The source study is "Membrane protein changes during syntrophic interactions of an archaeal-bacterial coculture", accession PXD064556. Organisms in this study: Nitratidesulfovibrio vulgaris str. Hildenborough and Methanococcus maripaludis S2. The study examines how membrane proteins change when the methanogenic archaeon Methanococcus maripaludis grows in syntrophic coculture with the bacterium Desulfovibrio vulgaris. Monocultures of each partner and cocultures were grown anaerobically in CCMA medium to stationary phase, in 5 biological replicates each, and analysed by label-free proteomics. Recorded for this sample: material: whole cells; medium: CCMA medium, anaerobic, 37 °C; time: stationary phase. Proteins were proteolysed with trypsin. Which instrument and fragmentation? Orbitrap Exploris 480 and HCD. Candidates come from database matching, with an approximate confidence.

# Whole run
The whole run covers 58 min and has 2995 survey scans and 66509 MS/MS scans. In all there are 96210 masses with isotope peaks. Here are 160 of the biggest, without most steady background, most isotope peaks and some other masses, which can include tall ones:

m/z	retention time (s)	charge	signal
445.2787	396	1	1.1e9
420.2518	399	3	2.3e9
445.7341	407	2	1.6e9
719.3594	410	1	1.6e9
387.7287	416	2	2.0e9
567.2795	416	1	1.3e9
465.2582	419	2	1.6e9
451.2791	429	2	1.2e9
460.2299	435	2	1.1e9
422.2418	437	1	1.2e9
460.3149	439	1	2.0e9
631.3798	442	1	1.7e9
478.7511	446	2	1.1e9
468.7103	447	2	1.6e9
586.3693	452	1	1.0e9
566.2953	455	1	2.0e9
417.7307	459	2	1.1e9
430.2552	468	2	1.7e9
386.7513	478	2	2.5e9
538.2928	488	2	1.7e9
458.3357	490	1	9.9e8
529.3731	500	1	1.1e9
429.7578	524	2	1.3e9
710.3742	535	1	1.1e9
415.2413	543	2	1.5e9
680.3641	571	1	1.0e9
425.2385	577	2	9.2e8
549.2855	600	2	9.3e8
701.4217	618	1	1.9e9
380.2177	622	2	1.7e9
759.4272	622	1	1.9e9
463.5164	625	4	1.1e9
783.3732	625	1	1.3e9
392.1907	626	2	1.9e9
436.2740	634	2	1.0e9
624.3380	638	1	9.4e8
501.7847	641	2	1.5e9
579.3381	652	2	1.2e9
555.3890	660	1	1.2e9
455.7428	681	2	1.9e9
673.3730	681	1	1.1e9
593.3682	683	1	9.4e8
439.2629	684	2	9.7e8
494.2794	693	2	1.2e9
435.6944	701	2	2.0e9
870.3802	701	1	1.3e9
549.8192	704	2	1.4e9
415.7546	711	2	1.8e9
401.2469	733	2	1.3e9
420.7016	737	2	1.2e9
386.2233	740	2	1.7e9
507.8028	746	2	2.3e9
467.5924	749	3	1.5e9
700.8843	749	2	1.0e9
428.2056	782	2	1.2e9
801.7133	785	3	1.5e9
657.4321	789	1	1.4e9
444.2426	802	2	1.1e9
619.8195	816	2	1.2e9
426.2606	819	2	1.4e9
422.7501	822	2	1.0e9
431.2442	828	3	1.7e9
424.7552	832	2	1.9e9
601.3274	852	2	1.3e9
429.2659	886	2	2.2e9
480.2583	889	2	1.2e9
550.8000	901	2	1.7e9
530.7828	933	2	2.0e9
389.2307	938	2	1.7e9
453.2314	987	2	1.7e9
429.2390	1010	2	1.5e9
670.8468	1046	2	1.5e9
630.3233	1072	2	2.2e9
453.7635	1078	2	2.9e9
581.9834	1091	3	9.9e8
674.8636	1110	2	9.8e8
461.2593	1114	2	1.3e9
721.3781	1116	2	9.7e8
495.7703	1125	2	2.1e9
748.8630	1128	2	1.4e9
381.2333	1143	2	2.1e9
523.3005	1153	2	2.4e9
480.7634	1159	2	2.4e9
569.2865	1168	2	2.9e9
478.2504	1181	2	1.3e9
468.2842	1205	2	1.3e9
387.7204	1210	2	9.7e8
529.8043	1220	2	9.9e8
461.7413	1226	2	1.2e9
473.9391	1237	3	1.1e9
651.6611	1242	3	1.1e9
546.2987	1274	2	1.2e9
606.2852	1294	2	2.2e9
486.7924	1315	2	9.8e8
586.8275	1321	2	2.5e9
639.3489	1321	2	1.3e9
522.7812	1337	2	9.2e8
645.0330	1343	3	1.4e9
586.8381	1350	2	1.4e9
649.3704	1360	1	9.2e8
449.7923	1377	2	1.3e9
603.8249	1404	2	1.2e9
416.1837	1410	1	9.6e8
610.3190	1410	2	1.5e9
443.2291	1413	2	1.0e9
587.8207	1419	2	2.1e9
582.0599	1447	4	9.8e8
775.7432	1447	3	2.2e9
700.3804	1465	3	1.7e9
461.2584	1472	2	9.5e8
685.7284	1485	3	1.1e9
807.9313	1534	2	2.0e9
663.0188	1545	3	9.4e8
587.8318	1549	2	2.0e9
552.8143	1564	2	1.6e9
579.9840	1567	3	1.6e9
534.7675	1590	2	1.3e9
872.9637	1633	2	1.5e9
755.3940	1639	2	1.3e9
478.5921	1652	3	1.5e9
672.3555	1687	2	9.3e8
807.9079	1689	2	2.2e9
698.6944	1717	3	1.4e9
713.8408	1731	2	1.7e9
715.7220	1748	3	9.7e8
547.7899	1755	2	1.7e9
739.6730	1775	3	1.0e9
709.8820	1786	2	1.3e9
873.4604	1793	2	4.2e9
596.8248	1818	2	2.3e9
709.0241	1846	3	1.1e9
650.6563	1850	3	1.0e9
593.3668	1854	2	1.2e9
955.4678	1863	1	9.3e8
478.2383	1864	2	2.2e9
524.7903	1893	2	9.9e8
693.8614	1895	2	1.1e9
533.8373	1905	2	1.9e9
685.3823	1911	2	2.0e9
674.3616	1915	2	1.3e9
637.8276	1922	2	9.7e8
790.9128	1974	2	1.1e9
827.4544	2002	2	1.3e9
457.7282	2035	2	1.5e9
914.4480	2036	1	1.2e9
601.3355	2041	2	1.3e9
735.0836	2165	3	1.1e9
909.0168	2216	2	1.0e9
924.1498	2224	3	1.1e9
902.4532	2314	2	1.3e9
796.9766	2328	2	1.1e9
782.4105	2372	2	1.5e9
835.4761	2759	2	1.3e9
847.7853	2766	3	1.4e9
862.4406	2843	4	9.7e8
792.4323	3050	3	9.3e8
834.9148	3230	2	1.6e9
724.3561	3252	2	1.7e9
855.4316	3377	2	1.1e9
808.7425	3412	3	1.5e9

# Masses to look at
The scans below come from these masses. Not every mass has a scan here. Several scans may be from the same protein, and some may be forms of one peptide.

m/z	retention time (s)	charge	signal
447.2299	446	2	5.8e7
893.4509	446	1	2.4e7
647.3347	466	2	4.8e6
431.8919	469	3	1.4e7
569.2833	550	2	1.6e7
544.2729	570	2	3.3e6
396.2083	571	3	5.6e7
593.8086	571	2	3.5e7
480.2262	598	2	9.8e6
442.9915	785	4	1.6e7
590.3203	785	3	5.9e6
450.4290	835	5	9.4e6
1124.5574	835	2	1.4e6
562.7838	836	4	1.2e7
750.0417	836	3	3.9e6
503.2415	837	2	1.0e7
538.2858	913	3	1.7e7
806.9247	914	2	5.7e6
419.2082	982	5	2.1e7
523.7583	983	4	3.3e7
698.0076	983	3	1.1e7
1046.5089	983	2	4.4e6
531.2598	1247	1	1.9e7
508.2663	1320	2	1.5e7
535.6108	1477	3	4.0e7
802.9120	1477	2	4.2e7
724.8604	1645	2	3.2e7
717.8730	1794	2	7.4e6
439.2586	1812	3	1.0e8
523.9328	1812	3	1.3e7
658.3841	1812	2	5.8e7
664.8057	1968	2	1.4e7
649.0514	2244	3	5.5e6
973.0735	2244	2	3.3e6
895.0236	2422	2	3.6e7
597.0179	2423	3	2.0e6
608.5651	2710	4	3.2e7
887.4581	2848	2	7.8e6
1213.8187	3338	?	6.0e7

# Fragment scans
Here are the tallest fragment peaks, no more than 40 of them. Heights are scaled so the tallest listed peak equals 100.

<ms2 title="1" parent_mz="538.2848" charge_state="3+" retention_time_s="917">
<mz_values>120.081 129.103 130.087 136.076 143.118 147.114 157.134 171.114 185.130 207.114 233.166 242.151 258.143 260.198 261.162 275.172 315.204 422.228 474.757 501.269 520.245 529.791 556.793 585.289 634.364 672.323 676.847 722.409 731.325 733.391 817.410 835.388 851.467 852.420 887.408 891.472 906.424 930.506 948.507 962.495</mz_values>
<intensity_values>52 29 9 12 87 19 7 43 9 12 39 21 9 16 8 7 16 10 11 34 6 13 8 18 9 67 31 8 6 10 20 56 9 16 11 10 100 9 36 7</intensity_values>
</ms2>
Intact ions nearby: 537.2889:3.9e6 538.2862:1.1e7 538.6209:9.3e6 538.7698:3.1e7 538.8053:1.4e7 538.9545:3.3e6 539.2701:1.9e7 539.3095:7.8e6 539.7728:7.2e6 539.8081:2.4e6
Putative peptide: FLSKLHGVDDPEQK (99%)
Source protein: GMP synthase [glutamine-hydrolyzing] (guaA, Q72D86, Nitratidesulfovibrio vulgaris)
Ions assigned:
120.081: Imm-F
129.103: y1-H2O
130.087: y1-NH3
147.114: y1
233.166: a2
258.143: y2-NH3
261.162: b2
275.172: y2
501.269: y4
556.793: b10²⁺
676.847: y12²⁺
731.325: y6
733.391: y13²⁺
887.408: y8
Looks chimeric with: GIAYSYSSTK (2+), giving b2 171.114, b3 242.151, y4 422.228, y5 585.289, y6 672.323, y7 835.388, y8 906.424

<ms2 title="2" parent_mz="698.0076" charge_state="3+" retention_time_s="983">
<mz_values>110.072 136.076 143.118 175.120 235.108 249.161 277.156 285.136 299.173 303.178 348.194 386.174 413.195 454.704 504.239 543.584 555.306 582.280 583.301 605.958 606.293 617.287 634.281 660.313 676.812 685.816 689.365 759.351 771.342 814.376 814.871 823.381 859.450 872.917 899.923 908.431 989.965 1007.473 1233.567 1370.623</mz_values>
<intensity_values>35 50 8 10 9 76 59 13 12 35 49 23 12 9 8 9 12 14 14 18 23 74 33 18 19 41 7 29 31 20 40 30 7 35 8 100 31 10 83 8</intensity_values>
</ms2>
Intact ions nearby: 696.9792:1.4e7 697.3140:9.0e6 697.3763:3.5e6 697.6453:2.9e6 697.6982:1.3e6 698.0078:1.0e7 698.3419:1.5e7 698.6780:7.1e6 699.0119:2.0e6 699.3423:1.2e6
Putative peptide: IYAVQFHPEVHHSEDGAR (99%)
Source protein: GMP synthase [glutamine-hydrolyzing] (guaA, Q72D86, Nitratidesulfovibrio vulgaris)
Ions assigned:
110.072: Imm-H
136.076: Imm-Y
175.120: y1
235.108: int(YA)
249.161: a2
277.156: b2
285.136: int(FH)
299.173: int(AVQ)
303.178: y3
348.194: b3
386.174: y7²⁺
413.195: int(QFH)
454.704: y8²⁺
504.239: y9²⁺
582.280: y15³⁺
605.958: y16³⁺
606.293: y16³⁺+i
617.287: y11²⁺
634.281: y6
660.313: y17³⁺
676.812: y12-H2O²⁺
685.816: y12²⁺
759.351: y13²⁺
771.342: y7
814.376: y14-H2O²⁺
814.871: y14-NH3²⁺
823.381: y14²⁺
859.450: b7
872.917: y15²⁺
899.923: y16-NH3²⁺
908.431: y16²⁺
989.965: y17²⁺
1007.473: y9
1233.567: y11
1370.623: y12

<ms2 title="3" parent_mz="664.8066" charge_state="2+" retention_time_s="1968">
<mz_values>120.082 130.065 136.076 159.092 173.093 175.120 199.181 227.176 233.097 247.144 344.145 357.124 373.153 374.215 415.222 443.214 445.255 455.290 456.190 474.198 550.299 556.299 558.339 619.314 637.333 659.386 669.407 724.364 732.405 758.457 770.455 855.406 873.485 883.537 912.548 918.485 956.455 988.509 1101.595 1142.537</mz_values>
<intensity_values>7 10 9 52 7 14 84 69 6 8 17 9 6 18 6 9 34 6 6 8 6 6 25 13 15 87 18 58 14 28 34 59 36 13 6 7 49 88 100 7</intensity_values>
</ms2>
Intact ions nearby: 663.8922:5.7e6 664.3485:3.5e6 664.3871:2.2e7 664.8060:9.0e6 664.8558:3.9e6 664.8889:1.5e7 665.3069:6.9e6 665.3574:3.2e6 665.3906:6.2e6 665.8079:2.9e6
Putative peptide: ADWTMSSFVER (99%)
Source protein: GMP synthase [glutamine-hydrolyzing] (guaA, Q72D86, Nitratidesulfovibrio vulgaris)
Ions assigned:
120.082: Imm-F
159.092: Imm-W
175.120: y1
373.153: b3
456.190: b4-H2O
474.198: b4
550.299: y4
637.333: y5
724.364: y6
855.406: y7
956.455: y8
1142.537: y9

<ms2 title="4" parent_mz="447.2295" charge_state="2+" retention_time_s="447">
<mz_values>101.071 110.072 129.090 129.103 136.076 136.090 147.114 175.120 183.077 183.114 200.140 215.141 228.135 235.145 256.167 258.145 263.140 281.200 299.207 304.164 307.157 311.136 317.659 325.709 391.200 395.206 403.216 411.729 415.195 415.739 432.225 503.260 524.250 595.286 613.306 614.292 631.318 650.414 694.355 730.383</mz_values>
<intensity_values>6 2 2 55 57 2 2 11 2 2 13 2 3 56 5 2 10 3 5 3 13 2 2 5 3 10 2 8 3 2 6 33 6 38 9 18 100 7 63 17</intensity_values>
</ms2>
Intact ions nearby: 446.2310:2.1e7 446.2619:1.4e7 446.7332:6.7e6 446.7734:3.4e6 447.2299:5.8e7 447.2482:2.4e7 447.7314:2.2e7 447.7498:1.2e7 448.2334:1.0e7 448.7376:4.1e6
Putative peptide: YVQAQER (99%)
Source protein: GMP synthase [glutamine-hydrolyzing] (guaA, Q72D86, Nitratidesulfovibrio vulgaris)
Ions assigned:
101.071: Imm-Q
136.076: Imm-Y
175.120: y1
228.135: int(VQ)
235.145: a2
263.140: b2
304.164: y2
307.157: y5-H2O²⁺
391.200: b3
415.195: y3-NH3
432.225: y3
503.260: y4
613.306: y5-H2O
614.292: y5-NH3
631.318: y5
730.383: y6
Looks chimeric with: AKVAEGYR (2+), giving b2 200.140, b3 299.207, y3 395.206, y4 524.250, y5 595.286, y6 694.355

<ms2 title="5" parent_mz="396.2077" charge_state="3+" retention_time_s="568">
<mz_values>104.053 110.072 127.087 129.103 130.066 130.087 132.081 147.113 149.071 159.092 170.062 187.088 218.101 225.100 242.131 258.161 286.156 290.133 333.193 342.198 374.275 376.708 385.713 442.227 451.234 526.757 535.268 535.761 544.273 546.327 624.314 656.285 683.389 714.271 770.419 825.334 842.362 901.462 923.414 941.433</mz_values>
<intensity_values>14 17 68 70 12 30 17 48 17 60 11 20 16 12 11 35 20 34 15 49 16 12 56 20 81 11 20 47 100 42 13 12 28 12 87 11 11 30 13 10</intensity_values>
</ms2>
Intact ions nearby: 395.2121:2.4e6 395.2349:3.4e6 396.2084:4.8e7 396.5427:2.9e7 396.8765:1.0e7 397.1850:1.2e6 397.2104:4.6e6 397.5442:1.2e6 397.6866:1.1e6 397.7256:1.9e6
Putative peptide: VWMSHGDKVK (99%)
Source protein: GMP synthase [glutamine-hydrolyzing] (guaA, Q72D86, Nitratidesulfovibrio vulgaris)
Ions assigned:
104.053: Imm-M
110.072: Imm-H
129.103: y1-H2O
130.087: y1-NH3
147.113: y1
159.092: Imm-W
225.100: int(SH)
258.161: a2
286.156: b2
333.193: y6-H2O²⁺
342.198: y6²⁺
374.275: y3
376.708: y7-H2O²⁺
385.713: y7²⁺
442.227: y8-H2O²⁺
451.234: y8²⁺
535.268: y9-H2O²⁺
535.761: y9-NH3²⁺
544.273: y9²⁺
546.327: y5
683.389: y6
770.419: y7
901.462: y8
923.414: b8-H2O
941.433: b8

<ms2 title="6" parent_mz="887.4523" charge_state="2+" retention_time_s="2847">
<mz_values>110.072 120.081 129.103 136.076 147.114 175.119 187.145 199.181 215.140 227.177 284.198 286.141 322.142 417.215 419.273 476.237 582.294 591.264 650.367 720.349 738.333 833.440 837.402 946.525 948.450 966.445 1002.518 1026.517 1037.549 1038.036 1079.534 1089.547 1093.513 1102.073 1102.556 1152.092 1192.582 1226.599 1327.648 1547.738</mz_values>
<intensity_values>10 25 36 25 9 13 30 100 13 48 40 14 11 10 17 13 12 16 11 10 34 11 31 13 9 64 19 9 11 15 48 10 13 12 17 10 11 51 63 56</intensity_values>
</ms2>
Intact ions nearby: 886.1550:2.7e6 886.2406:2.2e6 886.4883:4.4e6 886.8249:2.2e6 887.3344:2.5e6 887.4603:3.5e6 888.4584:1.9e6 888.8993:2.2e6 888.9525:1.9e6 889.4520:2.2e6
Putative peptide: IIGYTFIEVFDEEAK (99%)
Source protein: GMP synthase [glutamine-hydrolyzing] (guaA, Q72D86, Nitratidesulfovibrio vulgaris)
Ions assigned:
120.081: Imm-F
129.103: y1-H2O
136.076: Imm-Y
147.114: y1
199.181: a2
227.177: b2
284.198: b3
322.142: int(GYT)
476.237: y4
591.264: y5
738.333: y6
837.402: y7
966.445: y8
1079.534: y9
1226.599: y10
1327.648: y11
1547.738: y13

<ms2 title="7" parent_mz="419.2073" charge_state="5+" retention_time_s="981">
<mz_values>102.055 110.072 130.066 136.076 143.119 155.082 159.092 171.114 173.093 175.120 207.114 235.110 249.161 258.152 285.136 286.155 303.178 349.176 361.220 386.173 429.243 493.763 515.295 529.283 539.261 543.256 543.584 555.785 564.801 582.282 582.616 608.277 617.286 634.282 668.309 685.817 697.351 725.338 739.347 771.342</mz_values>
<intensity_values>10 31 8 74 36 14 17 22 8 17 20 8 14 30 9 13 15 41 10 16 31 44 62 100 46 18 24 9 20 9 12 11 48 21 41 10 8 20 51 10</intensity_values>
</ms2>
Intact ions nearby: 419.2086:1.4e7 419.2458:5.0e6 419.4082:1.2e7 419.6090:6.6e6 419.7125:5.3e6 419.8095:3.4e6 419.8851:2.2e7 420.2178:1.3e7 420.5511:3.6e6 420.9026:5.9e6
Same neutral mass as scan 2, in a different charge state and at about the same time. Shared peaks include scan 2's y1, y3, y6, y7, y7²⁺, y11²⁺, y12²⁺ and y15³⁺.
Putative peptide: IYAVQFHPEVHHSEDGAR (90%)
Source protein: GMP synthase [glutamine-hydrolyzing] (guaA, Q72D86, Nitratidesulfovibrio vulgaris)
Ions assigned:
102.055: Imm-E
110.072: Imm-H
136.076: Imm-Y
175.120: y1
249.161: a2
286.155: y3-NH3
303.178: y3
386.173: y7²⁺
582.282: y15³⁺
582.616: y15³⁺+i
608.277: y11-H2O²⁺
617.286: y11²⁺
634.282: y6
685.817: y12²⁺
771.342: y7

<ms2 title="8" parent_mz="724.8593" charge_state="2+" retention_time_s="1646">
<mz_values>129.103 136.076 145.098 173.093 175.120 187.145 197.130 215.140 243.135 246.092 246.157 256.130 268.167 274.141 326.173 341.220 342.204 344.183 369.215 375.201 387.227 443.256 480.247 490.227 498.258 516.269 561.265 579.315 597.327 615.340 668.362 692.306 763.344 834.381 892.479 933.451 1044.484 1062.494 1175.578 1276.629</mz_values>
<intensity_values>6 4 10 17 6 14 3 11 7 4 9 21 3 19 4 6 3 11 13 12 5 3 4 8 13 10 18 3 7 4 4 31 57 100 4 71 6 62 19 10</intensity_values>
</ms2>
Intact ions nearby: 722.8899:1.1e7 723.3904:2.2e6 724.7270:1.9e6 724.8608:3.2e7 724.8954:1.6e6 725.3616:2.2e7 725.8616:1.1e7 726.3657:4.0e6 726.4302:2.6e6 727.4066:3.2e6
Putative peptide: TATLEVAAMADEAR (99%)
Source protein: GMP synthase [glutamine-hydrolyzing] (guaA, Q72D86, Nitratidesulfovibrio vulgaris)
Ions assigned:
145.098: a2
173.093: b2
175.120: y1
187.145: int(TL-CO)
197.130: int(TL-H2O)
215.140: int(TL)
243.135: int(LE)
246.157: y2
256.130: b3-H2O
274.141: b3
326.173: int(TLE-H2O)
342.204: int(LEV)
344.183: int(TLE)
369.215: b4-H2O
375.201: y3
387.227: b4
443.256: int(TLEV)
490.227: y4
498.258: b5-H2O
516.269: b5
561.265: y5
597.327: b6-H2O
615.340: b6
668.362: b7-H2O
692.306: y6
763.344: y7
834.381: y8
933.451: y9
1044.484: y10-H2O
1062.494: y10
1175.578: y11
1276.629: y12

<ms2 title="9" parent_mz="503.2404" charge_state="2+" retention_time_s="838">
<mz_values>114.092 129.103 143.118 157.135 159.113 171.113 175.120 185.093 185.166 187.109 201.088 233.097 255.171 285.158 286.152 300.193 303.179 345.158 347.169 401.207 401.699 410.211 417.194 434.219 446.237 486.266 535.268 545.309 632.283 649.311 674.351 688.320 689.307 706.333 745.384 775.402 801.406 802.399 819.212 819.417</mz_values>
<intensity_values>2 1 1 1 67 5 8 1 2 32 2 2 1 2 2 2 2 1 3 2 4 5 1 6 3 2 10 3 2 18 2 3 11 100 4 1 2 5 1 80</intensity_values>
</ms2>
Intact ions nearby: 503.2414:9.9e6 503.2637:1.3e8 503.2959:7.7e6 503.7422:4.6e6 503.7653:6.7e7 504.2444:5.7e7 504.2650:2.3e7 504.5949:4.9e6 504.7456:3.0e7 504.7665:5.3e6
Putative peptide: EMAEVVGDR (90%)
Source protein: GMP synthase [glutamine-hydrolyzing] (guaA, Q72D86, Nitratidesulfovibrio vulgaris)
Ions assigned:
175.120: y1
233.097: a2
347.169: y3
446.237: y4
545.309: y5
674.351: y6
745.384: y7
Looks chimeric with: SVIGNTMQR (2+), giving b2 187.109, b3 300.193, y2 303.179, y3 434.219, y4 535.268, y5 649.311, y6 706.333, y7 819.417

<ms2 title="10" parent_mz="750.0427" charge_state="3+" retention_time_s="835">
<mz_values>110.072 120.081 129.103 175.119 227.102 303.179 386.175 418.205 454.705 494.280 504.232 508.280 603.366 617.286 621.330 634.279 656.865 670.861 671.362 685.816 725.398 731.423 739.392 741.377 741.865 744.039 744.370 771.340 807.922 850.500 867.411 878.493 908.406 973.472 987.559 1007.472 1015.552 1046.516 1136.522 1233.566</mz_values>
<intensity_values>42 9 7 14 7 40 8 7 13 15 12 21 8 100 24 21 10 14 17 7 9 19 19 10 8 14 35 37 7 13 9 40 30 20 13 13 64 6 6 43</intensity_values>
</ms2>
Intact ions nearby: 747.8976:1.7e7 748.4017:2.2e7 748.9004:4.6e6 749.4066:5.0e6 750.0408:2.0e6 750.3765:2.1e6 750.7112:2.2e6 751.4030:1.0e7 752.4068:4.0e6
Against scan 2, the neutral mass is about 156.11 Da heavier. Shared peaks include that scan's y6, y7, y7²⁺, y8²⁺, y9, y11, y11²⁺ and y12²⁺. Moved by the same mass: scan 2's b7 to 1015.552 (b8 here).
Putative peptide: RIYAVQFHPEVHHSEDGAR (99%)
Source protein: GMP synthase [glutamine-hydrolyzing] (guaA, Q72D86, Nitratidesulfovibrio vulgaris)
Ions assigned:
110.072: Imm-H
120.081: Imm-F
175.119: y1
227.102: int(PE)
303.179: y3
386.175: y7²⁺
418.205: y4
454.705: y8²⁺
508.280: b8²⁺
603.366: b5
617.286: y11²⁺
621.330: b10²⁺
634.279: y6
670.861: b11²⁺
671.362: b11²⁺+i
685.816: y12²⁺
731.423: b6
739.392: b12²⁺
744.039: precursor-H2O³⁺
744.370: precursor-NH3³⁺
771.340: y7
807.922: b13²⁺
850.500: a7
878.493: b7
908.406: y8
973.472: b16²⁺
987.559: a8
1007.472: y9
1015.552: b8
1046.516: y18²⁺
1136.522: y10
1233.566: y11

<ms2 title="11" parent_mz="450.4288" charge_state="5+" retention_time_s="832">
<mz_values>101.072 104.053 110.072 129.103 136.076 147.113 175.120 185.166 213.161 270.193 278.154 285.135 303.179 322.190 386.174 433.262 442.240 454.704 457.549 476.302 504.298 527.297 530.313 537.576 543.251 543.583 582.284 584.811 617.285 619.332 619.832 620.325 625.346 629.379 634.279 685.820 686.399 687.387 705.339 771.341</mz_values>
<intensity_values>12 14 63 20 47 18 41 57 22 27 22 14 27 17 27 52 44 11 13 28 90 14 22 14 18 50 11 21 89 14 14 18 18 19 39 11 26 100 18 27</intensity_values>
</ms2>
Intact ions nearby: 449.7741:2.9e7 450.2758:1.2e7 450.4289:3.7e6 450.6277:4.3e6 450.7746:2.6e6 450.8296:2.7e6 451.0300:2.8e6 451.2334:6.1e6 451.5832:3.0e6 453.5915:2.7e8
The same neutral mass as scan 10, at another charge and at about the same time. The peaks in common include scan 10's y1, y3, y6, y7, y7²⁺, y8²⁺, y11²⁺ and y12²⁺.
Putative peptide: RIYAVQFHPEVHHSEDGAR (99%)
Source protein: GMP synthase [glutamine-hydrolyzing] (guaA, Q72D86, Nitratidesulfovibrio vulgaris)
Ions assigned:
101.072: Imm-Q
110.072: Imm-H
136.076: Imm-Y
175.120: y1
270.193: b2
285.135: int(FH)
303.179: y3
386.174: y7²⁺
433.262: b3
454.704: y8²⁺
457.549: y12³⁺
476.302: a4
504.298: b4
582.284: y15³⁺
617.285: y11²⁺
634.279: y6
685.820: y12²⁺
771.341: y7

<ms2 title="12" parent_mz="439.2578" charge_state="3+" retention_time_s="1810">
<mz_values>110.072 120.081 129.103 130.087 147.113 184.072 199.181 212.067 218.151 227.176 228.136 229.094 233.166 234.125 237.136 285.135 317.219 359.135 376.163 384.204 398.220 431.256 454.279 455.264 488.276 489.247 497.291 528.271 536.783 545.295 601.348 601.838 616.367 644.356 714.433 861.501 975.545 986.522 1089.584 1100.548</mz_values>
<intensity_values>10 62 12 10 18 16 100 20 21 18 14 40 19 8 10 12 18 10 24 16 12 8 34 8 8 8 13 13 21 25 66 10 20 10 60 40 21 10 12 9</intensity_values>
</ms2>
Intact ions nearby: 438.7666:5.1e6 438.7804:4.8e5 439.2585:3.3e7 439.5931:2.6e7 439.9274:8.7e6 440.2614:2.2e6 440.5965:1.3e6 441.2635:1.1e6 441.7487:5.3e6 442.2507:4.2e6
Putative peptide: IINNFLFHVAK (99%)
Source protein: GMP synthase [glutamine-hydrolyzing] (guaA, Q72D86, Nitratidesulfovibrio vulgaris)
Ions assigned:
110.072: Imm-H
120.081: Imm-F
129.103: y1-H2O
130.087: y1-NH3
147.113: y1
199.181: a2
218.151: y2
227.176: b2
228.136: int(IN)
229.094: int(NN)
237.136: int(HV)
285.135: int(FH)
317.219: y3
376.163: int(NNF)
384.204: int(FHV)
398.220: int(LFH)
431.256: y7²⁺
454.279: y4
455.264: b4
488.276: y8²⁺
489.247: int(INNF)
497.291: int(LFHV)
536.783: y9-NH3²⁺
545.295: y9²⁺
601.348: y5
601.838: y10²⁺
714.433: y6
861.501: y7
975.545: y8
1089.584: y9

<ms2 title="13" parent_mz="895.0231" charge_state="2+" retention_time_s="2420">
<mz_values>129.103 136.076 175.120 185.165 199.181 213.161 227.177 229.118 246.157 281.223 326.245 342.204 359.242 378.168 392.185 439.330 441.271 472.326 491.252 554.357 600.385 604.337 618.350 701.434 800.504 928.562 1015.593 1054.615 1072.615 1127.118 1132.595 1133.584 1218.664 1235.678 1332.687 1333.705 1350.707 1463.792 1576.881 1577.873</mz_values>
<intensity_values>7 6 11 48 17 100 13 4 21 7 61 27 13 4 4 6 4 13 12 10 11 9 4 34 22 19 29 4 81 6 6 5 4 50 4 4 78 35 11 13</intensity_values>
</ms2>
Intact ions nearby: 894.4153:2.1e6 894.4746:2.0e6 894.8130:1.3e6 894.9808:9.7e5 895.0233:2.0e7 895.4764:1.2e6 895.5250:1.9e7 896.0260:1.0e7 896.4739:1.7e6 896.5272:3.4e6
Putative peptide: VIIIDYGSQVTQLIAR (99%)
Source protein: GMP synthase [glutamine-hydrolyzing] (guaA, Q72D86, Nitratidesulfovibrio vulgaris)
Ions assigned:
136.076: Imm-Y
175.120: y1
185.165: a2
199.181: int(II-CO)
213.161: b2
227.177: int(II)
229.118: int(ID)
246.157: y2
326.245: b3
342.204: int(IID)
359.242: y3
392.185: int(IDY)
439.330: b4
472.326: y4
554.357: b5
600.385: y5
701.434: y6
800.504: y7
928.562: y8
1015.593: y9
1072.615: y10
1235.678: y11
1332.687: y12-H2O
1350.707: y12
1463.792: y13
1576.881: y14
1577.873: y14+i

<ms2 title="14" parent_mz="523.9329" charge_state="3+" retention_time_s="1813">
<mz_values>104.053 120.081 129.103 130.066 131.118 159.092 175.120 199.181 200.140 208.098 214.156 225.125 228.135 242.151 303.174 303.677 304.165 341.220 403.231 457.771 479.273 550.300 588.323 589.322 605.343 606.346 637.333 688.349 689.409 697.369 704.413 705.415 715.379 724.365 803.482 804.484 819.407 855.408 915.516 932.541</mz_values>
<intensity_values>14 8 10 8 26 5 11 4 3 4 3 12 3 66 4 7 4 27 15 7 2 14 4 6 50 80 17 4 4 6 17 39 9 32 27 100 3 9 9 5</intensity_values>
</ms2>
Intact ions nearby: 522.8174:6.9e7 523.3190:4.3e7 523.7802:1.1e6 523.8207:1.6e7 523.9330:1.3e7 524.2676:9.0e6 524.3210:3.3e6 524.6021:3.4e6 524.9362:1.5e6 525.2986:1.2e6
Against scan 3, this peptide measures about 241.18 Da heavier. Recurring here: scan 3's y1, y4, y5, y6 and y7. Shifted by that mass: that scan's b4 to 715.379 (b6 here).
Putative peptide: LKADWTMSSFVER (99%)
Source protein: GMP synthase [glutamine-hydrolyzing] (guaA, Q72D86, Nitratidesulfovibrio vulgaris)
Ions assigned:
104.053: Imm-M
120.081: Imm-F
159.092: Imm-W
175.120: y1
304.165: y2
403.231: y3
550.300: y4
637.333: y5
697.369: b6-H2O
715.379: b6
724.365: y6
855.408: y7
Looks chimeric with: LQVVPSVFR (2+), giving b2 242.151, b3 341.220, y5 605.343, y6 704.413, y7 803.482

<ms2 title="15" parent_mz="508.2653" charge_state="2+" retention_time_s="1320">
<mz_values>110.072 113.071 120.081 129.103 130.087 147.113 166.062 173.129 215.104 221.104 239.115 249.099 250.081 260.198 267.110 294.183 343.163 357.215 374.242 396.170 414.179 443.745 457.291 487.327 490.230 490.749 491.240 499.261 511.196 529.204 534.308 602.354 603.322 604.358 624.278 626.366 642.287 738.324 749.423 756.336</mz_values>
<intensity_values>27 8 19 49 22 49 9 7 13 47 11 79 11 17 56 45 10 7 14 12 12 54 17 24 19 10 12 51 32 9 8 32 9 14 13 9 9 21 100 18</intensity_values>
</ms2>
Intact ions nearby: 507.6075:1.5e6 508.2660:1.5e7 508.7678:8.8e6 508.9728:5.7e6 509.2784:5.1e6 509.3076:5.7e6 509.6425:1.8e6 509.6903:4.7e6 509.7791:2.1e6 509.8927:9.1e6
Putative peptide: EHFDLNLK (99%)
Source protein: GMP synthase [glutamine-hydrolyzing] (guaA, Q72D86, Nitratidesulfovibrio vulgaris)
Ions assigned:
110.072: Imm-H
120.081: Imm-F
129.103: y1-H2O
130.087: y1-NH3
147.113: y1
239.115: a2
249.099: b2-H2O
260.198: y2
267.110: b2
343.163: int(DLN)
357.215: y3-NH3
374.242: y3
396.170: b3-H2O
414.179: b3
443.745: y7²⁺
487.327: y4
490.230: int(FDLN)
499.261: precursor-H2O²⁺
511.196: b4-H2O
529.204: b4
602.354: y5
624.278: b5-H2O
642.287: b5
738.324: b6-H2O
749.423: y6
756.336: b6

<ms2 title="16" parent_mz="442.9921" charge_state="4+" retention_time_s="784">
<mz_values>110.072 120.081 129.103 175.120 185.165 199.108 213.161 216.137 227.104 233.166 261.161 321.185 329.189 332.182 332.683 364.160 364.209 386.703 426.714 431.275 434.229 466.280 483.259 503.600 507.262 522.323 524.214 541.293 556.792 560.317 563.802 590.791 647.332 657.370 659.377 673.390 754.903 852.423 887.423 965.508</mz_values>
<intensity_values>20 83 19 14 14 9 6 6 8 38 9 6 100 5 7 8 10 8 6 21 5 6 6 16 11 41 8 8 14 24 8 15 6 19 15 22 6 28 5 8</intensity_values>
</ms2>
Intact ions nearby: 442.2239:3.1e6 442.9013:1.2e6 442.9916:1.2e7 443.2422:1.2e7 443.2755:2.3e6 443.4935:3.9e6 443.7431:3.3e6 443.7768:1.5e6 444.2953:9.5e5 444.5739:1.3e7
Compared with scan 1, the neutral mass is about 156.11 Da heavier. Recurring here: scan 1's b2 and b10²⁺. Moved by the same mass, divided by the ion's charge: that scan's y2 to 431.275 (y3 here), y4 to 657.370 (y5 here), y6 to 887.423 (y7 here), y12²⁺ to 754.903 (y13²⁺ here).
Putative peptide: FLSKLHGVDDPEQKR (99%)
Source protein: GMP synthase [glutamine-hydrolyzing] (guaA, Q72D86, Nitratidesulfovibrio vulgaris)
Ions assigned:
110.072: Imm-H
120.081: Imm-F
175.120: y1
199.108: int(PE-CO)
216.137: int(SK)
227.104: int(PE)
233.166: a2
261.161: b2
329.189: y5²⁺
386.703: y6²⁺
431.275: y3
466.280: int(SKLH)
483.259: int(PEQK)
503.600: y13³⁺
541.293: y14³⁺
556.792: b10²⁺
560.317: y4
590.791: y10²⁺
647.332: y11²⁺
657.370: y5
754.903: y13²⁺
887.423: y7

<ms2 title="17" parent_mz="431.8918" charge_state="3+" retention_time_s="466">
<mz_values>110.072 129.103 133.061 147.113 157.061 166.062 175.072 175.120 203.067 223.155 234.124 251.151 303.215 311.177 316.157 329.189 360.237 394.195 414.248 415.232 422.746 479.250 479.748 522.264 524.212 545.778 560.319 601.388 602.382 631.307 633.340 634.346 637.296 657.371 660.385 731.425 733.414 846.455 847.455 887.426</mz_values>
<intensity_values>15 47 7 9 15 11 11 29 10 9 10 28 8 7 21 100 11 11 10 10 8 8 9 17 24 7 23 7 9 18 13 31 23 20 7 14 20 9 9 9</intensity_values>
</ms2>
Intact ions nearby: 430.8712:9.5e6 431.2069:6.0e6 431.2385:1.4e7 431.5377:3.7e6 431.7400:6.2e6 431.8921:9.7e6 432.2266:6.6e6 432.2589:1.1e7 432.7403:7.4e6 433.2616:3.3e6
Compared with scan 16, this peptide measures about 475.29 Da lighter. Recurring here: scan 16's y1, y4, y5, y5²⁺ and y7.
Putative peptide: LHGVDDPEQKR (99%)
Source protein: GMP synthase [glutamine-hydrolyzing] (guaA, Q72D86, Nitratidesulfovibrio vulgaris)
Ions assigned:
110.072: Imm-H
175.120: y1
223.155: a2
251.151: b2
303.215: y2
329.189: y5²⁺
394.195: y10³⁺
414.248: y3-NH3
522.264: b5
560.319: y4
637.296: b6
657.371: y5
887.426: y7

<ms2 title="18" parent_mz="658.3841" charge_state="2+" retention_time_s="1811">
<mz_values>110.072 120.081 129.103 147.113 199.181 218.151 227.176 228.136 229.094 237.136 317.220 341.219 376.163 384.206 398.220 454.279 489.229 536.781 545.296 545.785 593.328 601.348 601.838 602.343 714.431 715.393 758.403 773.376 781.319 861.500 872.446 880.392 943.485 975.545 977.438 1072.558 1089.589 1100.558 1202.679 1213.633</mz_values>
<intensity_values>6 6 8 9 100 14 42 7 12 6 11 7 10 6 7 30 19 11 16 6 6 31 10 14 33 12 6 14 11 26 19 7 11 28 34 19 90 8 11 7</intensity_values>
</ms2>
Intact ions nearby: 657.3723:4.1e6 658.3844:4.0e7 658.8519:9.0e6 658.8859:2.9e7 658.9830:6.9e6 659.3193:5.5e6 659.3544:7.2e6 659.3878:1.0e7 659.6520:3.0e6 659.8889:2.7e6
Same neutral mass as scan 12, at another charge and at about the same time. Recurring here: that scan's y4, y5, y6, y7, y8, y9, y9²⁺ and y10²⁺.
Putative peptide: IINNFLFHVAK (99%)
Source protein: GMP synthase [glutamine-hydrolyzing] (guaA, Q72D86, Nitratidesulfovibrio vulgaris)
Ions assigned:
110.072: Imm-H
120.081: Imm-F
129.103: y1-H2O
147.113: y1
199.181: a2
218.151: y2
227.176: b2
228.136: int(IN)
229.094: int(NN)
237.136: int(HV)
317.220: y3
341.219: b3
376.163: int(NNF)
384.206: int(FHV)
398.220: int(LFH)
454.279: y4
536.781: y9-NH3²⁺
545.296: y9²⁺
593.328: y10-NH3²⁺
601.348: y5
601.838: y10²⁺
602.343: y10²⁺+i
714.431: y6
861.500: y7
975.545: y8
1072.558: y9-NH3
1089.589: y9
1202.679: y10

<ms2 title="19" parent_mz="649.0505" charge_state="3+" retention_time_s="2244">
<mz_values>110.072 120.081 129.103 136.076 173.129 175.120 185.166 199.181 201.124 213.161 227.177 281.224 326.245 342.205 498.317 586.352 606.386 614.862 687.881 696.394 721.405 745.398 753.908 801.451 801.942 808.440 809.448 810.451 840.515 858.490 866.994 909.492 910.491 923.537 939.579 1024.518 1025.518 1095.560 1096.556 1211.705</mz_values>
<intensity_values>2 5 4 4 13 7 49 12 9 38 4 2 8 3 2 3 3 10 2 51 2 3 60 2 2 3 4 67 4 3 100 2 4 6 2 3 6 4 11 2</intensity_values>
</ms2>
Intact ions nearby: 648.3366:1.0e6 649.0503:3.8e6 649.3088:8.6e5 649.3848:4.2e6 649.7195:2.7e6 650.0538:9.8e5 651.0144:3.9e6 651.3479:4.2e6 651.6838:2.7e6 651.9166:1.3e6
Against scan 13, this peptide measures about 156.10 Da heavier. Recurring here: scan 13's b2, b3 and y1.
Putative peptide: VIIIDYGSQVTQLIARR (99%)
Source protein: GMP synthase [glutamine-hydrolyzing] (guaA, Q72D86, Nitratidesulfovibrio vulgaris)
Ions assigned:
136.076: Imm-Y
173.129: int(VT-CO)
175.120: y1
185.166: a2
199.181: int(II-CO)
201.124: int(VT)
213.161: b2
227.177: int(II)
326.245: b3
342.205: int(IID)
498.317: y4-NH3
586.352: y10²⁺
614.862: y11²⁺
687.881: y12-NH3²⁺
696.394: y12²⁺
745.398: y13-NH3²⁺
753.908: y13²⁺
801.451: y14-H2O²⁺
801.942: y14-NH3²⁺
810.451: y14²⁺
840.515: y7-NH3
866.994: y15²⁺
923.537: y16²⁺
939.579: y8-NH3

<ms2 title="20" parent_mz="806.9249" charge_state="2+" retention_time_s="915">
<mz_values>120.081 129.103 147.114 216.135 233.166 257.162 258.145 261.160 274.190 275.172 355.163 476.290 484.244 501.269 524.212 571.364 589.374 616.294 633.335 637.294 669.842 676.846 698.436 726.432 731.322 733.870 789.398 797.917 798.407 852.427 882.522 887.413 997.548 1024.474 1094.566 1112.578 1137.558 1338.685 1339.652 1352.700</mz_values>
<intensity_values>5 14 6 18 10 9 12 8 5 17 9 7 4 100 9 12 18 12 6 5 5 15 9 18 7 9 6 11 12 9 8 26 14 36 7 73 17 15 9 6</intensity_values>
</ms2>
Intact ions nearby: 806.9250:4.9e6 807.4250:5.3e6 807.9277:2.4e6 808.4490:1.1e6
The same neutral mass as scan 1, at another charge and at about the same time. Shared peaks include that scan's b2, y1, y2, y4, y6, y8 and y12²⁺.
Putative peptide: FLSKLHGVDDPEQK (99%)
Source protein: GMP synthase [glutamine-hydrolyzing] (guaA, Q72D86, Nitratidesulfovibrio vulgaris)
Ions assigned:
120.081: Imm-F
129.103: y1-H2O
147.114: y1
216.135: int(SK)
233.166: a2
257.162: y2-H2O
258.145: y2-NH3
261.160: b2
275.172: y2
355.163: int(PEQ)
476.290: b4
484.244: y4-NH3
501.269: y4
571.364: b5-H2O
589.374: b5
616.294: y5
633.335: y11²⁺
669.842: b12²⁺
676.846: y12²⁺
698.436: a6
726.432: b6
731.322: y6
733.870: b13²⁺
797.917: precursor-H2O²⁺
798.407: precursor-NH3²⁺
882.522: b8
887.413: y8
997.548: b9
1024.474: y9
1094.566: b10-H2O
1112.578: b10
1137.558: y10
1338.685: b12

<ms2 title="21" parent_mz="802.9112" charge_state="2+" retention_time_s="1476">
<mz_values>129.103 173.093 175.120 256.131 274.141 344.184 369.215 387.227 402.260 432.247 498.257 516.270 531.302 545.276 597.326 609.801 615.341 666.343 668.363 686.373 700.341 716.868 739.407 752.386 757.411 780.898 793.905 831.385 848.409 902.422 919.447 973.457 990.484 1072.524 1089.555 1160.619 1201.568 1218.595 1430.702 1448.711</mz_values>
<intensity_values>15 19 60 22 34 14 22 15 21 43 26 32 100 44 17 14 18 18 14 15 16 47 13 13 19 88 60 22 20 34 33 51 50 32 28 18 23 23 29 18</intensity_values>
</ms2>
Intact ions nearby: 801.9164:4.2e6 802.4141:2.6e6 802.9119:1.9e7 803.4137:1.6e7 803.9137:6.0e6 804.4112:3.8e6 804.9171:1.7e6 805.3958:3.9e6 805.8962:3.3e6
Relative to scan 8, the neutral mass is about 156.10 Da heavier. Shared peaks include scan 8's b2, b3, b4, b5, b6 and y1. Shifted by that mass: that scan's y2 to 402.260 (y3 here), y3 to 531.302 (y4 here), y6 to 848.409 (y7 here), y7 to 919.447 (y8 here), y8 to 990.484 (y9 here).
Putative peptide: TATLEVAAMADEARR (99%)
Source protein: GMP synthase [glutamine-hydrolyzing] (guaA, Q72D86, Nitratidesulfovibrio vulgaris)
Ions assigned:
173.093: b2
175.120: y1
256.131: b3-H2O
274.141: b3
344.184: int(TLE)
369.215: b4-H2O
387.227: b4
402.260: y3
498.257: b5-H2O
516.270: b5
531.302: y4
545.276: y10²⁺
597.326: b6-H2O
609.801: y11²⁺
615.341: b6
666.343: y12²⁺
668.363: b7-H2O
686.373: b7
700.341: y6-NH3
716.868: y13²⁺
739.407: b8-H2O
752.386: y14²⁺
757.411: b8
793.905: precursor-H2O²⁺
831.385: y7-NH3
848.409: y7
902.422: y8-NH3
919.447: y8
973.457: y9-NH3
990.484: y9
1072.524: y10-NH3
1089.555: y10
1201.568: y11-NH3
1218.595: y11
1430.702: b14

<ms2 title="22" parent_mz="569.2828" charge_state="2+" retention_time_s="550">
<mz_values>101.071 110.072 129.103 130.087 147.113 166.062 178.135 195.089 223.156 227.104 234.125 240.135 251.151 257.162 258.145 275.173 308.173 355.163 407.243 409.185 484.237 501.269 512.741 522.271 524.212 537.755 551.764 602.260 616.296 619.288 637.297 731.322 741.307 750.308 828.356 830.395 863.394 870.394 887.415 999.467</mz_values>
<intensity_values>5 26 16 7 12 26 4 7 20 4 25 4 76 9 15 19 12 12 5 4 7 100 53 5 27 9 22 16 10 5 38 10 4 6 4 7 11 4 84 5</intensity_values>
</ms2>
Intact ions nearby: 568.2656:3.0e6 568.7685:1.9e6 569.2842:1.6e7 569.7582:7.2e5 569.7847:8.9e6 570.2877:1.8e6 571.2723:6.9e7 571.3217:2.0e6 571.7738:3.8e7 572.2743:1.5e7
Compared with scan 17, this peptide measures about 156.10 Da lighter. Recurring here: scan 17's b2, b5 and b6. Shifted by that mass: that scan's y2 to 147.113 (y1 here), y5 to 501.269 (y4 here), y7 to 731.322 (y6 here).
Putative peptide: LHGVDDPEQK (99%)
Source protein: GMP synthase [glutamine-hydrolyzing] (guaA, Q72D86, Nitratidesulfovibrio vulgaris)
Ions assigned:
101.071: Imm-Q
110.072: Imm-H
129.103: y1-H2O
130.087: y1-NH3
147.113: y1
195.089: int(HG)
223.156: a2
227.104: int(PE)
251.151: b2
257.162: y2-H2O
258.145: y2-NH3
275.173: y2
308.173: b3
355.163: int(PEQ)
407.243: b4
409.185: int(HGVD)
484.237: y4-NH3
501.269: y4
512.741: y9²⁺
522.271: b5
616.296: y5
619.288: b6-H2O
637.297: b6
731.322: y6
830.395: y7
863.394: b8
870.394: y8-NH3
887.415: y8

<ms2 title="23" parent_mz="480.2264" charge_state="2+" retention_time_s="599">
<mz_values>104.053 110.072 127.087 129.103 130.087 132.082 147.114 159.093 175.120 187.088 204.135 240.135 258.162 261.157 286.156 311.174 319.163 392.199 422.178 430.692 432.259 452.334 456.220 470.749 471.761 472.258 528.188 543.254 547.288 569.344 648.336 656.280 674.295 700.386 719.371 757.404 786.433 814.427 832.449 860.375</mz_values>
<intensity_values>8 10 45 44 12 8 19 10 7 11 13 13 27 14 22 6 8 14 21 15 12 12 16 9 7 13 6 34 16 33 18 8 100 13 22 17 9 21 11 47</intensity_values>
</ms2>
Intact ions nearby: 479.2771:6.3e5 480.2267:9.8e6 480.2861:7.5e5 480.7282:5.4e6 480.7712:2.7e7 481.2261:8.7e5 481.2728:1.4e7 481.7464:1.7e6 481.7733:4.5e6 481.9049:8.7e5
Against scan 5, this peptide measures about 227.16 Da lighter. Shared peaks include that scan's b2 and y1. Shifted by that mass, divided by the ion's charge: that scan's y5 to 319.163 (y3 here), y6 to 456.220 (y4 here), y7 to 543.254 (y5 here), y8 to 674.295 (y6 here), y9²⁺ to 430.692 (y7²⁺ here).
Putative peptide: VWMSHGDK (99%)
Source protein: GMP synthase [glutamine-hydrolyzing] (guaA, Q72D86, Nitratidesulfovibrio vulgaris)
Ions assigned:
104.053: Imm-M
110.072: Imm-H
129.103: y1-H2O
130.087: y1-NH3
147.114: y1
159.093: Imm-W
258.162: a2
286.156: b2
319.163: y3
422.178: y7-NH3²⁺
430.692: y7²⁺
456.220: y4
543.254: y5
656.280: y6-H2O
674.295: y6
860.375: y7
Looks chimeric with: RVIAEMGGK (2+), giving y2 204.135, y3 261.157, y4 392.199, b5 569.344, b6 700.386, b7 757.404, b8 814.427

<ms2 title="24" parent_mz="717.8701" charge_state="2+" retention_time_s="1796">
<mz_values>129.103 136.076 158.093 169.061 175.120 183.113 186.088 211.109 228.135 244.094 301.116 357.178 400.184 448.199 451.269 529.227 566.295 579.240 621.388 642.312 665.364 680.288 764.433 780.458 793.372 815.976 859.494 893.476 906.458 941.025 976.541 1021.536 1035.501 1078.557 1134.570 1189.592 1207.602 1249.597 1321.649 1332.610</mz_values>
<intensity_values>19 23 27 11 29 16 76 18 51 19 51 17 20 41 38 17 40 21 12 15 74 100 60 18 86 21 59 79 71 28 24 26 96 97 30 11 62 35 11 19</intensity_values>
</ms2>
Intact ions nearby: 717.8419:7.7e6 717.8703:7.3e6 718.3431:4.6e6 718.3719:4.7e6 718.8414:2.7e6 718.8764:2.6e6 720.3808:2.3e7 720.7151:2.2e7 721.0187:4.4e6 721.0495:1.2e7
Putative peptide: LNEGQEVVDYLR (99%)
Source protein: GMP synthase [glutamine-hydrolyzing] (guaA, Q72D86, Nitratidesulfovibrio vulgaris)
Ions assigned:
136.076: Imm-Y
158.093: y1-NH3
175.120: y1
186.088: int(GQ)
211.109: b2-NH3
228.135: b2
244.094: int(NE)
301.116: int(NEG)
357.178: b3
451.269: y3
566.295: y4
665.364: y5
764.433: y6
893.476: y7
1021.536: y8
1078.557: y9
1189.592: y10-H2O
1207.602: y10
1321.649: y11

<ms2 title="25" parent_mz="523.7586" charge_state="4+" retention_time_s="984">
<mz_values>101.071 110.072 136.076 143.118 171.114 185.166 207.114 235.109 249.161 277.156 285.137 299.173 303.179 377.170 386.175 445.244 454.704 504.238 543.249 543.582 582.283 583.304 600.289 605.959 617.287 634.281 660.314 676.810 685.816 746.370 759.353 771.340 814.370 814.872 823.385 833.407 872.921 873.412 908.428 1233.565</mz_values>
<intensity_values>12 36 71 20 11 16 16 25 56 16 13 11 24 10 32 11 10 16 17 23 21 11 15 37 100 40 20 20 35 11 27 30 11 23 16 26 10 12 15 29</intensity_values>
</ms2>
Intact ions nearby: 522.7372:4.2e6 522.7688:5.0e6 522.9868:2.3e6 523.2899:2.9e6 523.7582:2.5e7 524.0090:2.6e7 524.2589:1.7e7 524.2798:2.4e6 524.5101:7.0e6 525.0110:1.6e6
Same neutral mass as scan 2, at another charge and at about the same time. The peaks in common include that scan's y12²⁺, y13²⁺, y14²⁺, y15²⁺, y15³⁺, y16²⁺, y16³⁺ and y17³⁺.
Putative peptide: IYAVQFHPEVHHSEDGAR (99%)
Source protein: GMP synthase [glutamine-hydrolyzing] (guaA, Q72D86, Nitratidesulfovibrio vulgaris)
Ions assigned:
101.071: Imm-Q
110.072: Imm-H
136.076: Imm-Y
143.118: int(AV-CO)
171.114: int(AV)
207.114: int(YA-CO)
235.109: int(YA)
249.161: a2
277.156: b2
285.137: int(FH)
299.173: int(AVQ)
303.179: y3
377.170: y7-H2O²⁺
386.175: y7²⁺
454.704: y8²⁺
504.238: y9²⁺
582.283: y15³⁺
600.289: int(PEVHH)
605.959: y16³⁺
617.287: y11²⁺
634.281: y6
660.314: y17³⁺
676.810: y12-H2O²⁺
685.816: y12²⁺
759.353: y13²⁺
771.340: y7
814.370: y14-H2O²⁺
814.872: y14-NH3²⁺
823.385: y14²⁺
872.921: y15²⁺
908.428: y16²⁺
1233.565: y11

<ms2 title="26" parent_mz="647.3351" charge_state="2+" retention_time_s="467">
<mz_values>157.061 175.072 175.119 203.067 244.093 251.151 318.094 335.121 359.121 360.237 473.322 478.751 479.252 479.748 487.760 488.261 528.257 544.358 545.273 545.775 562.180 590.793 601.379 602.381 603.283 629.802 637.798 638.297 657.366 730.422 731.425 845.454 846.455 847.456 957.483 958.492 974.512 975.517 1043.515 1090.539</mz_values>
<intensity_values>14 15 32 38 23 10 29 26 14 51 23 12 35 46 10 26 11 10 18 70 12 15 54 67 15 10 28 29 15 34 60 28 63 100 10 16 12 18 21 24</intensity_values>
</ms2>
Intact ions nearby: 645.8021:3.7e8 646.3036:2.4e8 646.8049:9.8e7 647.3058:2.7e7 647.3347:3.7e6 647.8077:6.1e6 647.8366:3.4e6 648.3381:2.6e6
Same neutral mass as scan 17, at another charge and at about the same time. The peaks in common include that scan's b2, y1 and y5.
Putative peptide: LHGVDDPEQKR (90%)
Source protein: GMP synthase [glutamine-hydrolyzing] (guaA, Q72D86, Nitratidesulfovibrio vulgaris)
Ions assigned:
175.119: y1
251.151: b2
590.793: y10²⁺
657.366: y5
1043.515: y9
Looks chimeric with: SDDQDEGAIGKR (2+), giving b2 203.067, b3 318.094, y3 360.237, y4 473.322, y5 544.358, y6 601.379, y7 730.422, y8 845.454

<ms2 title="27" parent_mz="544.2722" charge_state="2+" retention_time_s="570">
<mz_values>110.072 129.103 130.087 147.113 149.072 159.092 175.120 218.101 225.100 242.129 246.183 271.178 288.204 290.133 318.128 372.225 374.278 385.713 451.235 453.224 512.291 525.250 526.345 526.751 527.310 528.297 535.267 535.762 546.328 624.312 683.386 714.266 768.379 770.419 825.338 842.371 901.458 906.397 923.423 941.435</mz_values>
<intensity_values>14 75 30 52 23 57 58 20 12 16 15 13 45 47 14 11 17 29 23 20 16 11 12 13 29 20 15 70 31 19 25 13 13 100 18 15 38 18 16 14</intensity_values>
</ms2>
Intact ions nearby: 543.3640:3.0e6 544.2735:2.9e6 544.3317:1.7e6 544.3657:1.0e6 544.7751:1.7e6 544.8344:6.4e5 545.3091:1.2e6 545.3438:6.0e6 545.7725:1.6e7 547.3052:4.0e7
Against scan 5, the neutral mass is about 99.07 Da lighter. The two peak together, so the shorter may have broken off the longer in the ion source. Recurring here: scan 5's y1, y3, y5, y6, y7, y7²⁺, y8 and y8²⁺. Moved by the same mass: scan 5's b8 to 842.371 (b7 here).
Putative peptide: WMSHGDKVK (99%)
Source protein: GMP synthase [glutamine-hydrolyzing] (guaA, Q72D86, Nitratidesulfovibrio vulgaris)
Ions assigned:
110.072: Imm-H
129.103: y1-H2O
130.087: y1-NH3
147.113: y1
159.092: Imm-W
225.100: int(SH)
246.183: y2
290.133: a2
318.128: b2
374.278: y3
385.713: y7²⁺
451.235: y8²⁺
535.267: precursor-H2O²⁺
535.762: precursor-NH3²⁺
546.328: y5
683.386: y6
714.266: b6
770.419: y7
825.338: b7-NH3
842.371: b7
901.458: y8
923.423: b8-H2O
941.435: b8

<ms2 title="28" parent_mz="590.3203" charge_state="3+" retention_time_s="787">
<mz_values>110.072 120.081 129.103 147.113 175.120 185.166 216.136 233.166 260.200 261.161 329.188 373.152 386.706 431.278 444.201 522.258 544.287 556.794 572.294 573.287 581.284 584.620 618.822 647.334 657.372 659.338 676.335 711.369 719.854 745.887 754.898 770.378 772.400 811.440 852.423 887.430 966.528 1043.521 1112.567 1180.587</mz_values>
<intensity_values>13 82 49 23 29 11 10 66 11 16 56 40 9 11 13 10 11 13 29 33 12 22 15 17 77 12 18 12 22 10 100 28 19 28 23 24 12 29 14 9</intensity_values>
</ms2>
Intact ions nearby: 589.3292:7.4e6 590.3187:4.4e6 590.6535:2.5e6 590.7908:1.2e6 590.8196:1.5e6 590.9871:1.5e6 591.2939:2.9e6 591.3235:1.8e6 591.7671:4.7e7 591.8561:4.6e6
The same neutral mass as scan 16, in a different charge state and at about the same time. Recurring here: scan 16's y1, y3, y5, y5²⁺, y6²⁺, y7, y11²⁺ and y13²⁺.
Putative peptide: FLSKLHGVDDPEQKR (99%)
Source protein: GMP synthase [glutamine-hydrolyzing] (guaA, Q72D86, Nitratidesulfovibrio vulgaris)
Ions assigned:
110.072: Imm-H
120.081: Imm-F
175.120: y1
216.136: int(SK)
233.166: a2
261.161: b2
329.188: y5²⁺
386.706: y6²⁺
431.278: y3
522.258: y9²⁺
556.794: b10²⁺
647.334: y11²⁺
657.372: y5
711.369: y12²⁺
745.887: y13-H2O²⁺
754.898: y13²⁺
772.400: y6
811.440: y14²⁺
887.430: y7
1043.521: y9
1112.567: b10
1180.587: y10

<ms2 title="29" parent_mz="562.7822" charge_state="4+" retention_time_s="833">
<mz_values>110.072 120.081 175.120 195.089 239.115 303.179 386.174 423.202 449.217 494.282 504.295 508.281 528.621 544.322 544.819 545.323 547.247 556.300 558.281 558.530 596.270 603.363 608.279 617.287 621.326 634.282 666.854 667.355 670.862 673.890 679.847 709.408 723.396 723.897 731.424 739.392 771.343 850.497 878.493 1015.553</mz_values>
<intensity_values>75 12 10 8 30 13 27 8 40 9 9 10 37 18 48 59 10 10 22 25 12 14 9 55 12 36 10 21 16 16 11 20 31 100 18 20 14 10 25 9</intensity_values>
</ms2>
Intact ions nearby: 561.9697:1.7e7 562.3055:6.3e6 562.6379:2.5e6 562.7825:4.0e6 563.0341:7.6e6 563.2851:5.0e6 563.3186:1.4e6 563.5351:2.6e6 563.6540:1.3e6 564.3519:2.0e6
The same neutral mass as scan 10, at another charge and at about the same time. The peaks in common include scan 10's b11²⁺, b12²⁺, y1, y3, y6, y7, y7²⁺ and y11²⁺.
Putative peptide: RIYAVQFHPEVHHSEDGAR (99%)
Source protein: GMP synthase [glutamine-hydrolyzing] (guaA, Q72D86, Nitratidesulfovibrio vulgaris)
Ions assigned:
110.072: Imm-H
120.081: Imm-F
175.120: y1
303.179: y3
386.174: y7²⁺
504.295: b4
508.281: b8²⁺
547.247: y5
558.281: precursor-H2O⁴⁺
558.530: precursor-NH3⁴⁺
603.363: b5
608.279: y11-H2O²⁺
617.287: y11²⁺
621.326: b10²⁺
634.282: y6
670.862: b11²⁺
731.424: b6
739.392: b12²⁺
771.343: y7
850.497: a7
878.493: b7
1015.553: b8

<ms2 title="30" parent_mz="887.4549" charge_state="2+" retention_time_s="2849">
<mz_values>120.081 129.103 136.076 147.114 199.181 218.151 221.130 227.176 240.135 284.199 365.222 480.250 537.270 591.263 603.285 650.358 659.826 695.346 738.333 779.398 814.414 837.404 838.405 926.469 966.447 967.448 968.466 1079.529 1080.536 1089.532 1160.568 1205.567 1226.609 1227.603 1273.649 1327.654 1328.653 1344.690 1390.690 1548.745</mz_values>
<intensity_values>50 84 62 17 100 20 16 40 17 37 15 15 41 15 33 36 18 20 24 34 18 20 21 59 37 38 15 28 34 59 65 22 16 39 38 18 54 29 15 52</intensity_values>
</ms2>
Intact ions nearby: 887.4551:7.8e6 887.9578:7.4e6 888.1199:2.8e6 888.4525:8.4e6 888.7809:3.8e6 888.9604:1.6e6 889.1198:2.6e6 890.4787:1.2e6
Same precursor as scan 6 and at about the same time. Recurring here: that scan's y1, y5, y6, y7, y8, y9, y10 and y11.
Putative peptide: IIGYTFIEVFDEEAK (99%)
Source protein: GMP synthase [glutamine-hydrolyzing] (guaA, Q72D86, Nitratidesulfovibrio vulgaris)
Ions assigned:
120.081: Imm-F
129.103: y1-H2O
136.076: Imm-Y
147.114: y1
199.181: a2
218.151: y2
227.176: b2
284.199: b3
591.263: y5
738.333: y6
837.404: y7
838.405: y7+i
966.447: y8
967.448: y8+i
1079.529: y9
1080.536: y9+i
1226.609: y10
1327.654: y11

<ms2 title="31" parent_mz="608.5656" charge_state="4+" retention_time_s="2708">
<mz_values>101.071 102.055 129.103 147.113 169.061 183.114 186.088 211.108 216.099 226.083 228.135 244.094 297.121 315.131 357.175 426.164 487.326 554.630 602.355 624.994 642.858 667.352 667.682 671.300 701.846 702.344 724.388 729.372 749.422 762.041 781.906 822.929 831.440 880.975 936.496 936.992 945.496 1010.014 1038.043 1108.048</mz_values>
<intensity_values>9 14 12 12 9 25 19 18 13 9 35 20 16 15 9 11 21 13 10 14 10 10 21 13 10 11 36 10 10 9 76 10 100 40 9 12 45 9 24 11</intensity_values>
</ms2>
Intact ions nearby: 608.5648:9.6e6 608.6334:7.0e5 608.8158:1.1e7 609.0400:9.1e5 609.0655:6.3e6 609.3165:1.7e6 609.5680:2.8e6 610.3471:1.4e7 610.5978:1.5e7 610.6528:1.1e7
Compared with scan 15, this peptide measures about 1415.72 Da heavier. Recurring here: that scan's y1, y4, y5 and y6.
Putative peptide: LNEGQEVVDYLREHFDLNLK (99%)
Source protein: GMP synthase [glutamine-hydrolyzing] (guaA, Q72D86, Nitratidesulfovibrio vulgaris)
Ions assigned:
101.071: Imm-Q
102.055: Imm-E
129.103: y1-H2O
147.113: y1
186.088: int(GQ)
211.108: b2-NH3
216.099: int(NE-CO)
226.083: int(NE-H2O)
228.135: b2
244.094: int(NE)
297.121: int(EGQ-H2O)
315.131: int(EGQ)
357.175: b3
487.326: y4
554.630: y13³⁺
602.355: y5
642.858: y10²⁺
671.300: b6
724.388: y11²⁺
749.422: y6
781.906: y12²⁺
822.929: y13-NH3²⁺
831.440: y13²⁺
880.975: y14²⁺
936.496: y15-H2O²⁺
936.992: y15-NH3²⁺
945.496: y15²⁺
1038.043: y17²⁺

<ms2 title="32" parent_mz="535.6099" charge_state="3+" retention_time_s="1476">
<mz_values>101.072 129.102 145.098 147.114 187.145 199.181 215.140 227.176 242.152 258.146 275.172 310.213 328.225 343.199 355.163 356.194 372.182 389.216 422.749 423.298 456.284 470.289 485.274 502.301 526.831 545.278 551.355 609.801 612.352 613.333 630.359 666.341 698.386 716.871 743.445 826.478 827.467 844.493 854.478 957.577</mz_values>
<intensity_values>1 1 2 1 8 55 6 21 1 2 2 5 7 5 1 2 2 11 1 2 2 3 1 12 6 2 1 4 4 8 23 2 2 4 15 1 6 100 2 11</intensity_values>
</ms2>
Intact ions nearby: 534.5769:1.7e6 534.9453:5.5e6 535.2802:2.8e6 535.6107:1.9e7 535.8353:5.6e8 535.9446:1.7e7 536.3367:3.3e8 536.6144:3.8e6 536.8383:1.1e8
Same neutral mass as scan 21, in a different charge state and at about the same time. Shared peaks include scan 21's y10²⁺, y11²⁺, y12²⁺ and y13²⁺.
Putative peptide: TATLEVAAMADEARR (90%)
Source protein: GMP synthase [glutamine-hydrolyzing] (guaA, Q72D86, Nitratidesulfovibrio vulgaris)
Ions assigned:
145.098: a2
545.278: y10²⁺
609.801: y11²⁺
666.341: y12²⁺
716.871: y13²⁺
Looks chimeric with: IITIQLNQK (2+), giving y1 147.114, b2 227.176, y2 275.172, b3 328.225, y3 389.216, y4 502.301, y5 630.359, y6 743.445, y7 844.493, y8 957.577

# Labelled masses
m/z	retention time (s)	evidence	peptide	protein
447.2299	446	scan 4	YVQAQER	guaA
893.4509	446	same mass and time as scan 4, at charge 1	YVQAQER	guaA
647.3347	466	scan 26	LHGVDDPEQKR	guaA
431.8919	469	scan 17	LHGVDDPEQKR	guaA
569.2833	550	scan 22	LHGVDDPEQK	guaA
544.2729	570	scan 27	WMSHGDKVK	guaA
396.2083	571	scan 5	VWMSHGDKVK	guaA
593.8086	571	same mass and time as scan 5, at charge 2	VWMSHGDKVK	guaA
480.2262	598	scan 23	VWMSHGDK	guaA
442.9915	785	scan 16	FLSKLHGVDDPEQKR	guaA
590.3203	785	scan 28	FLSKLHGVDDPEQKR	guaA
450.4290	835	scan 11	RIYAVQFHPEVHHSEDGAR	guaA
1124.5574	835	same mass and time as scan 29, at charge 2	RIYAVQFHPEVHHSEDGAR	guaA
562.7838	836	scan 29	RIYAVQFHPEVHHSEDGAR	guaA
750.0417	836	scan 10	RIYAVQFHPEVHHSEDGAR	guaA
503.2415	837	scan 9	EMAEVVGDR	guaA
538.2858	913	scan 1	FLSKLHGVDDPEQK	guaA
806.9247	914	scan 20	FLSKLHGVDDPEQK	guaA
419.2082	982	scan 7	IYAVQFHPEVHHSEDGAR	guaA
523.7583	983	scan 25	IYAVQFHPEVHHSEDGAR	guaA
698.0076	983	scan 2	IYAVQFHPEVHHSEDGAR	guaA
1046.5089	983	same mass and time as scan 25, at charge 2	IYAVQFHPEVHHSEDGAR	guaA
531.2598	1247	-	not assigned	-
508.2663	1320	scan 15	EHFDLNLK	guaA
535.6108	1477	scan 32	TATLEVAAMADEARR	guaA
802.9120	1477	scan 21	TATLEVAAMADEARR	guaA
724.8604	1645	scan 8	TATLEVAAMADEAR	guaA
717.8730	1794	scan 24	LNEGQEVVDYLR	guaA
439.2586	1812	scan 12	IINNFLFHVAK	guaA
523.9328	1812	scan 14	LKADWTMSSFVER	guaA
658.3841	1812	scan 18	IINNFLFHVAK	guaA
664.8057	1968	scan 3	ADWTMSSFVER	guaA
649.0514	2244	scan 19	VIIIDYGSQVTQLIARR	guaA
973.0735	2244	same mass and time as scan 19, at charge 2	VIIIDYGSQVTQLIARR	guaA
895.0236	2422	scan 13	VIIIDYGSQVTQLIAR	guaA
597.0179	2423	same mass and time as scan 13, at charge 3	VIIIDYGSQVTQLIAR	guaA
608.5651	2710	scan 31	LNEGQEVVDYLREHFDLNLK	guaA
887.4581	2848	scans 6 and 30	IIGYTFIEVFDEEAK	guaA
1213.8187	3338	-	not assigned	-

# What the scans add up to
- Scans 1, 2, 3, 4, 5, 6, 7, 8, 9, 10, 11, 12, 13, 14, 15, 16, 17, 18, 19, 20, 21, 22, 23, 24, 25, 26, 27, 28, 29, 30, 31 and 32: 22 peptides of GMP synthase [glutamine-hydrolyzing] (guaA, Q72D86, Nitratidesulfovibrio vulgaris). These scans cover residues 7-23, 130-139, 151-207, 211-219, 258-299 and 301-315 of its 515 residues.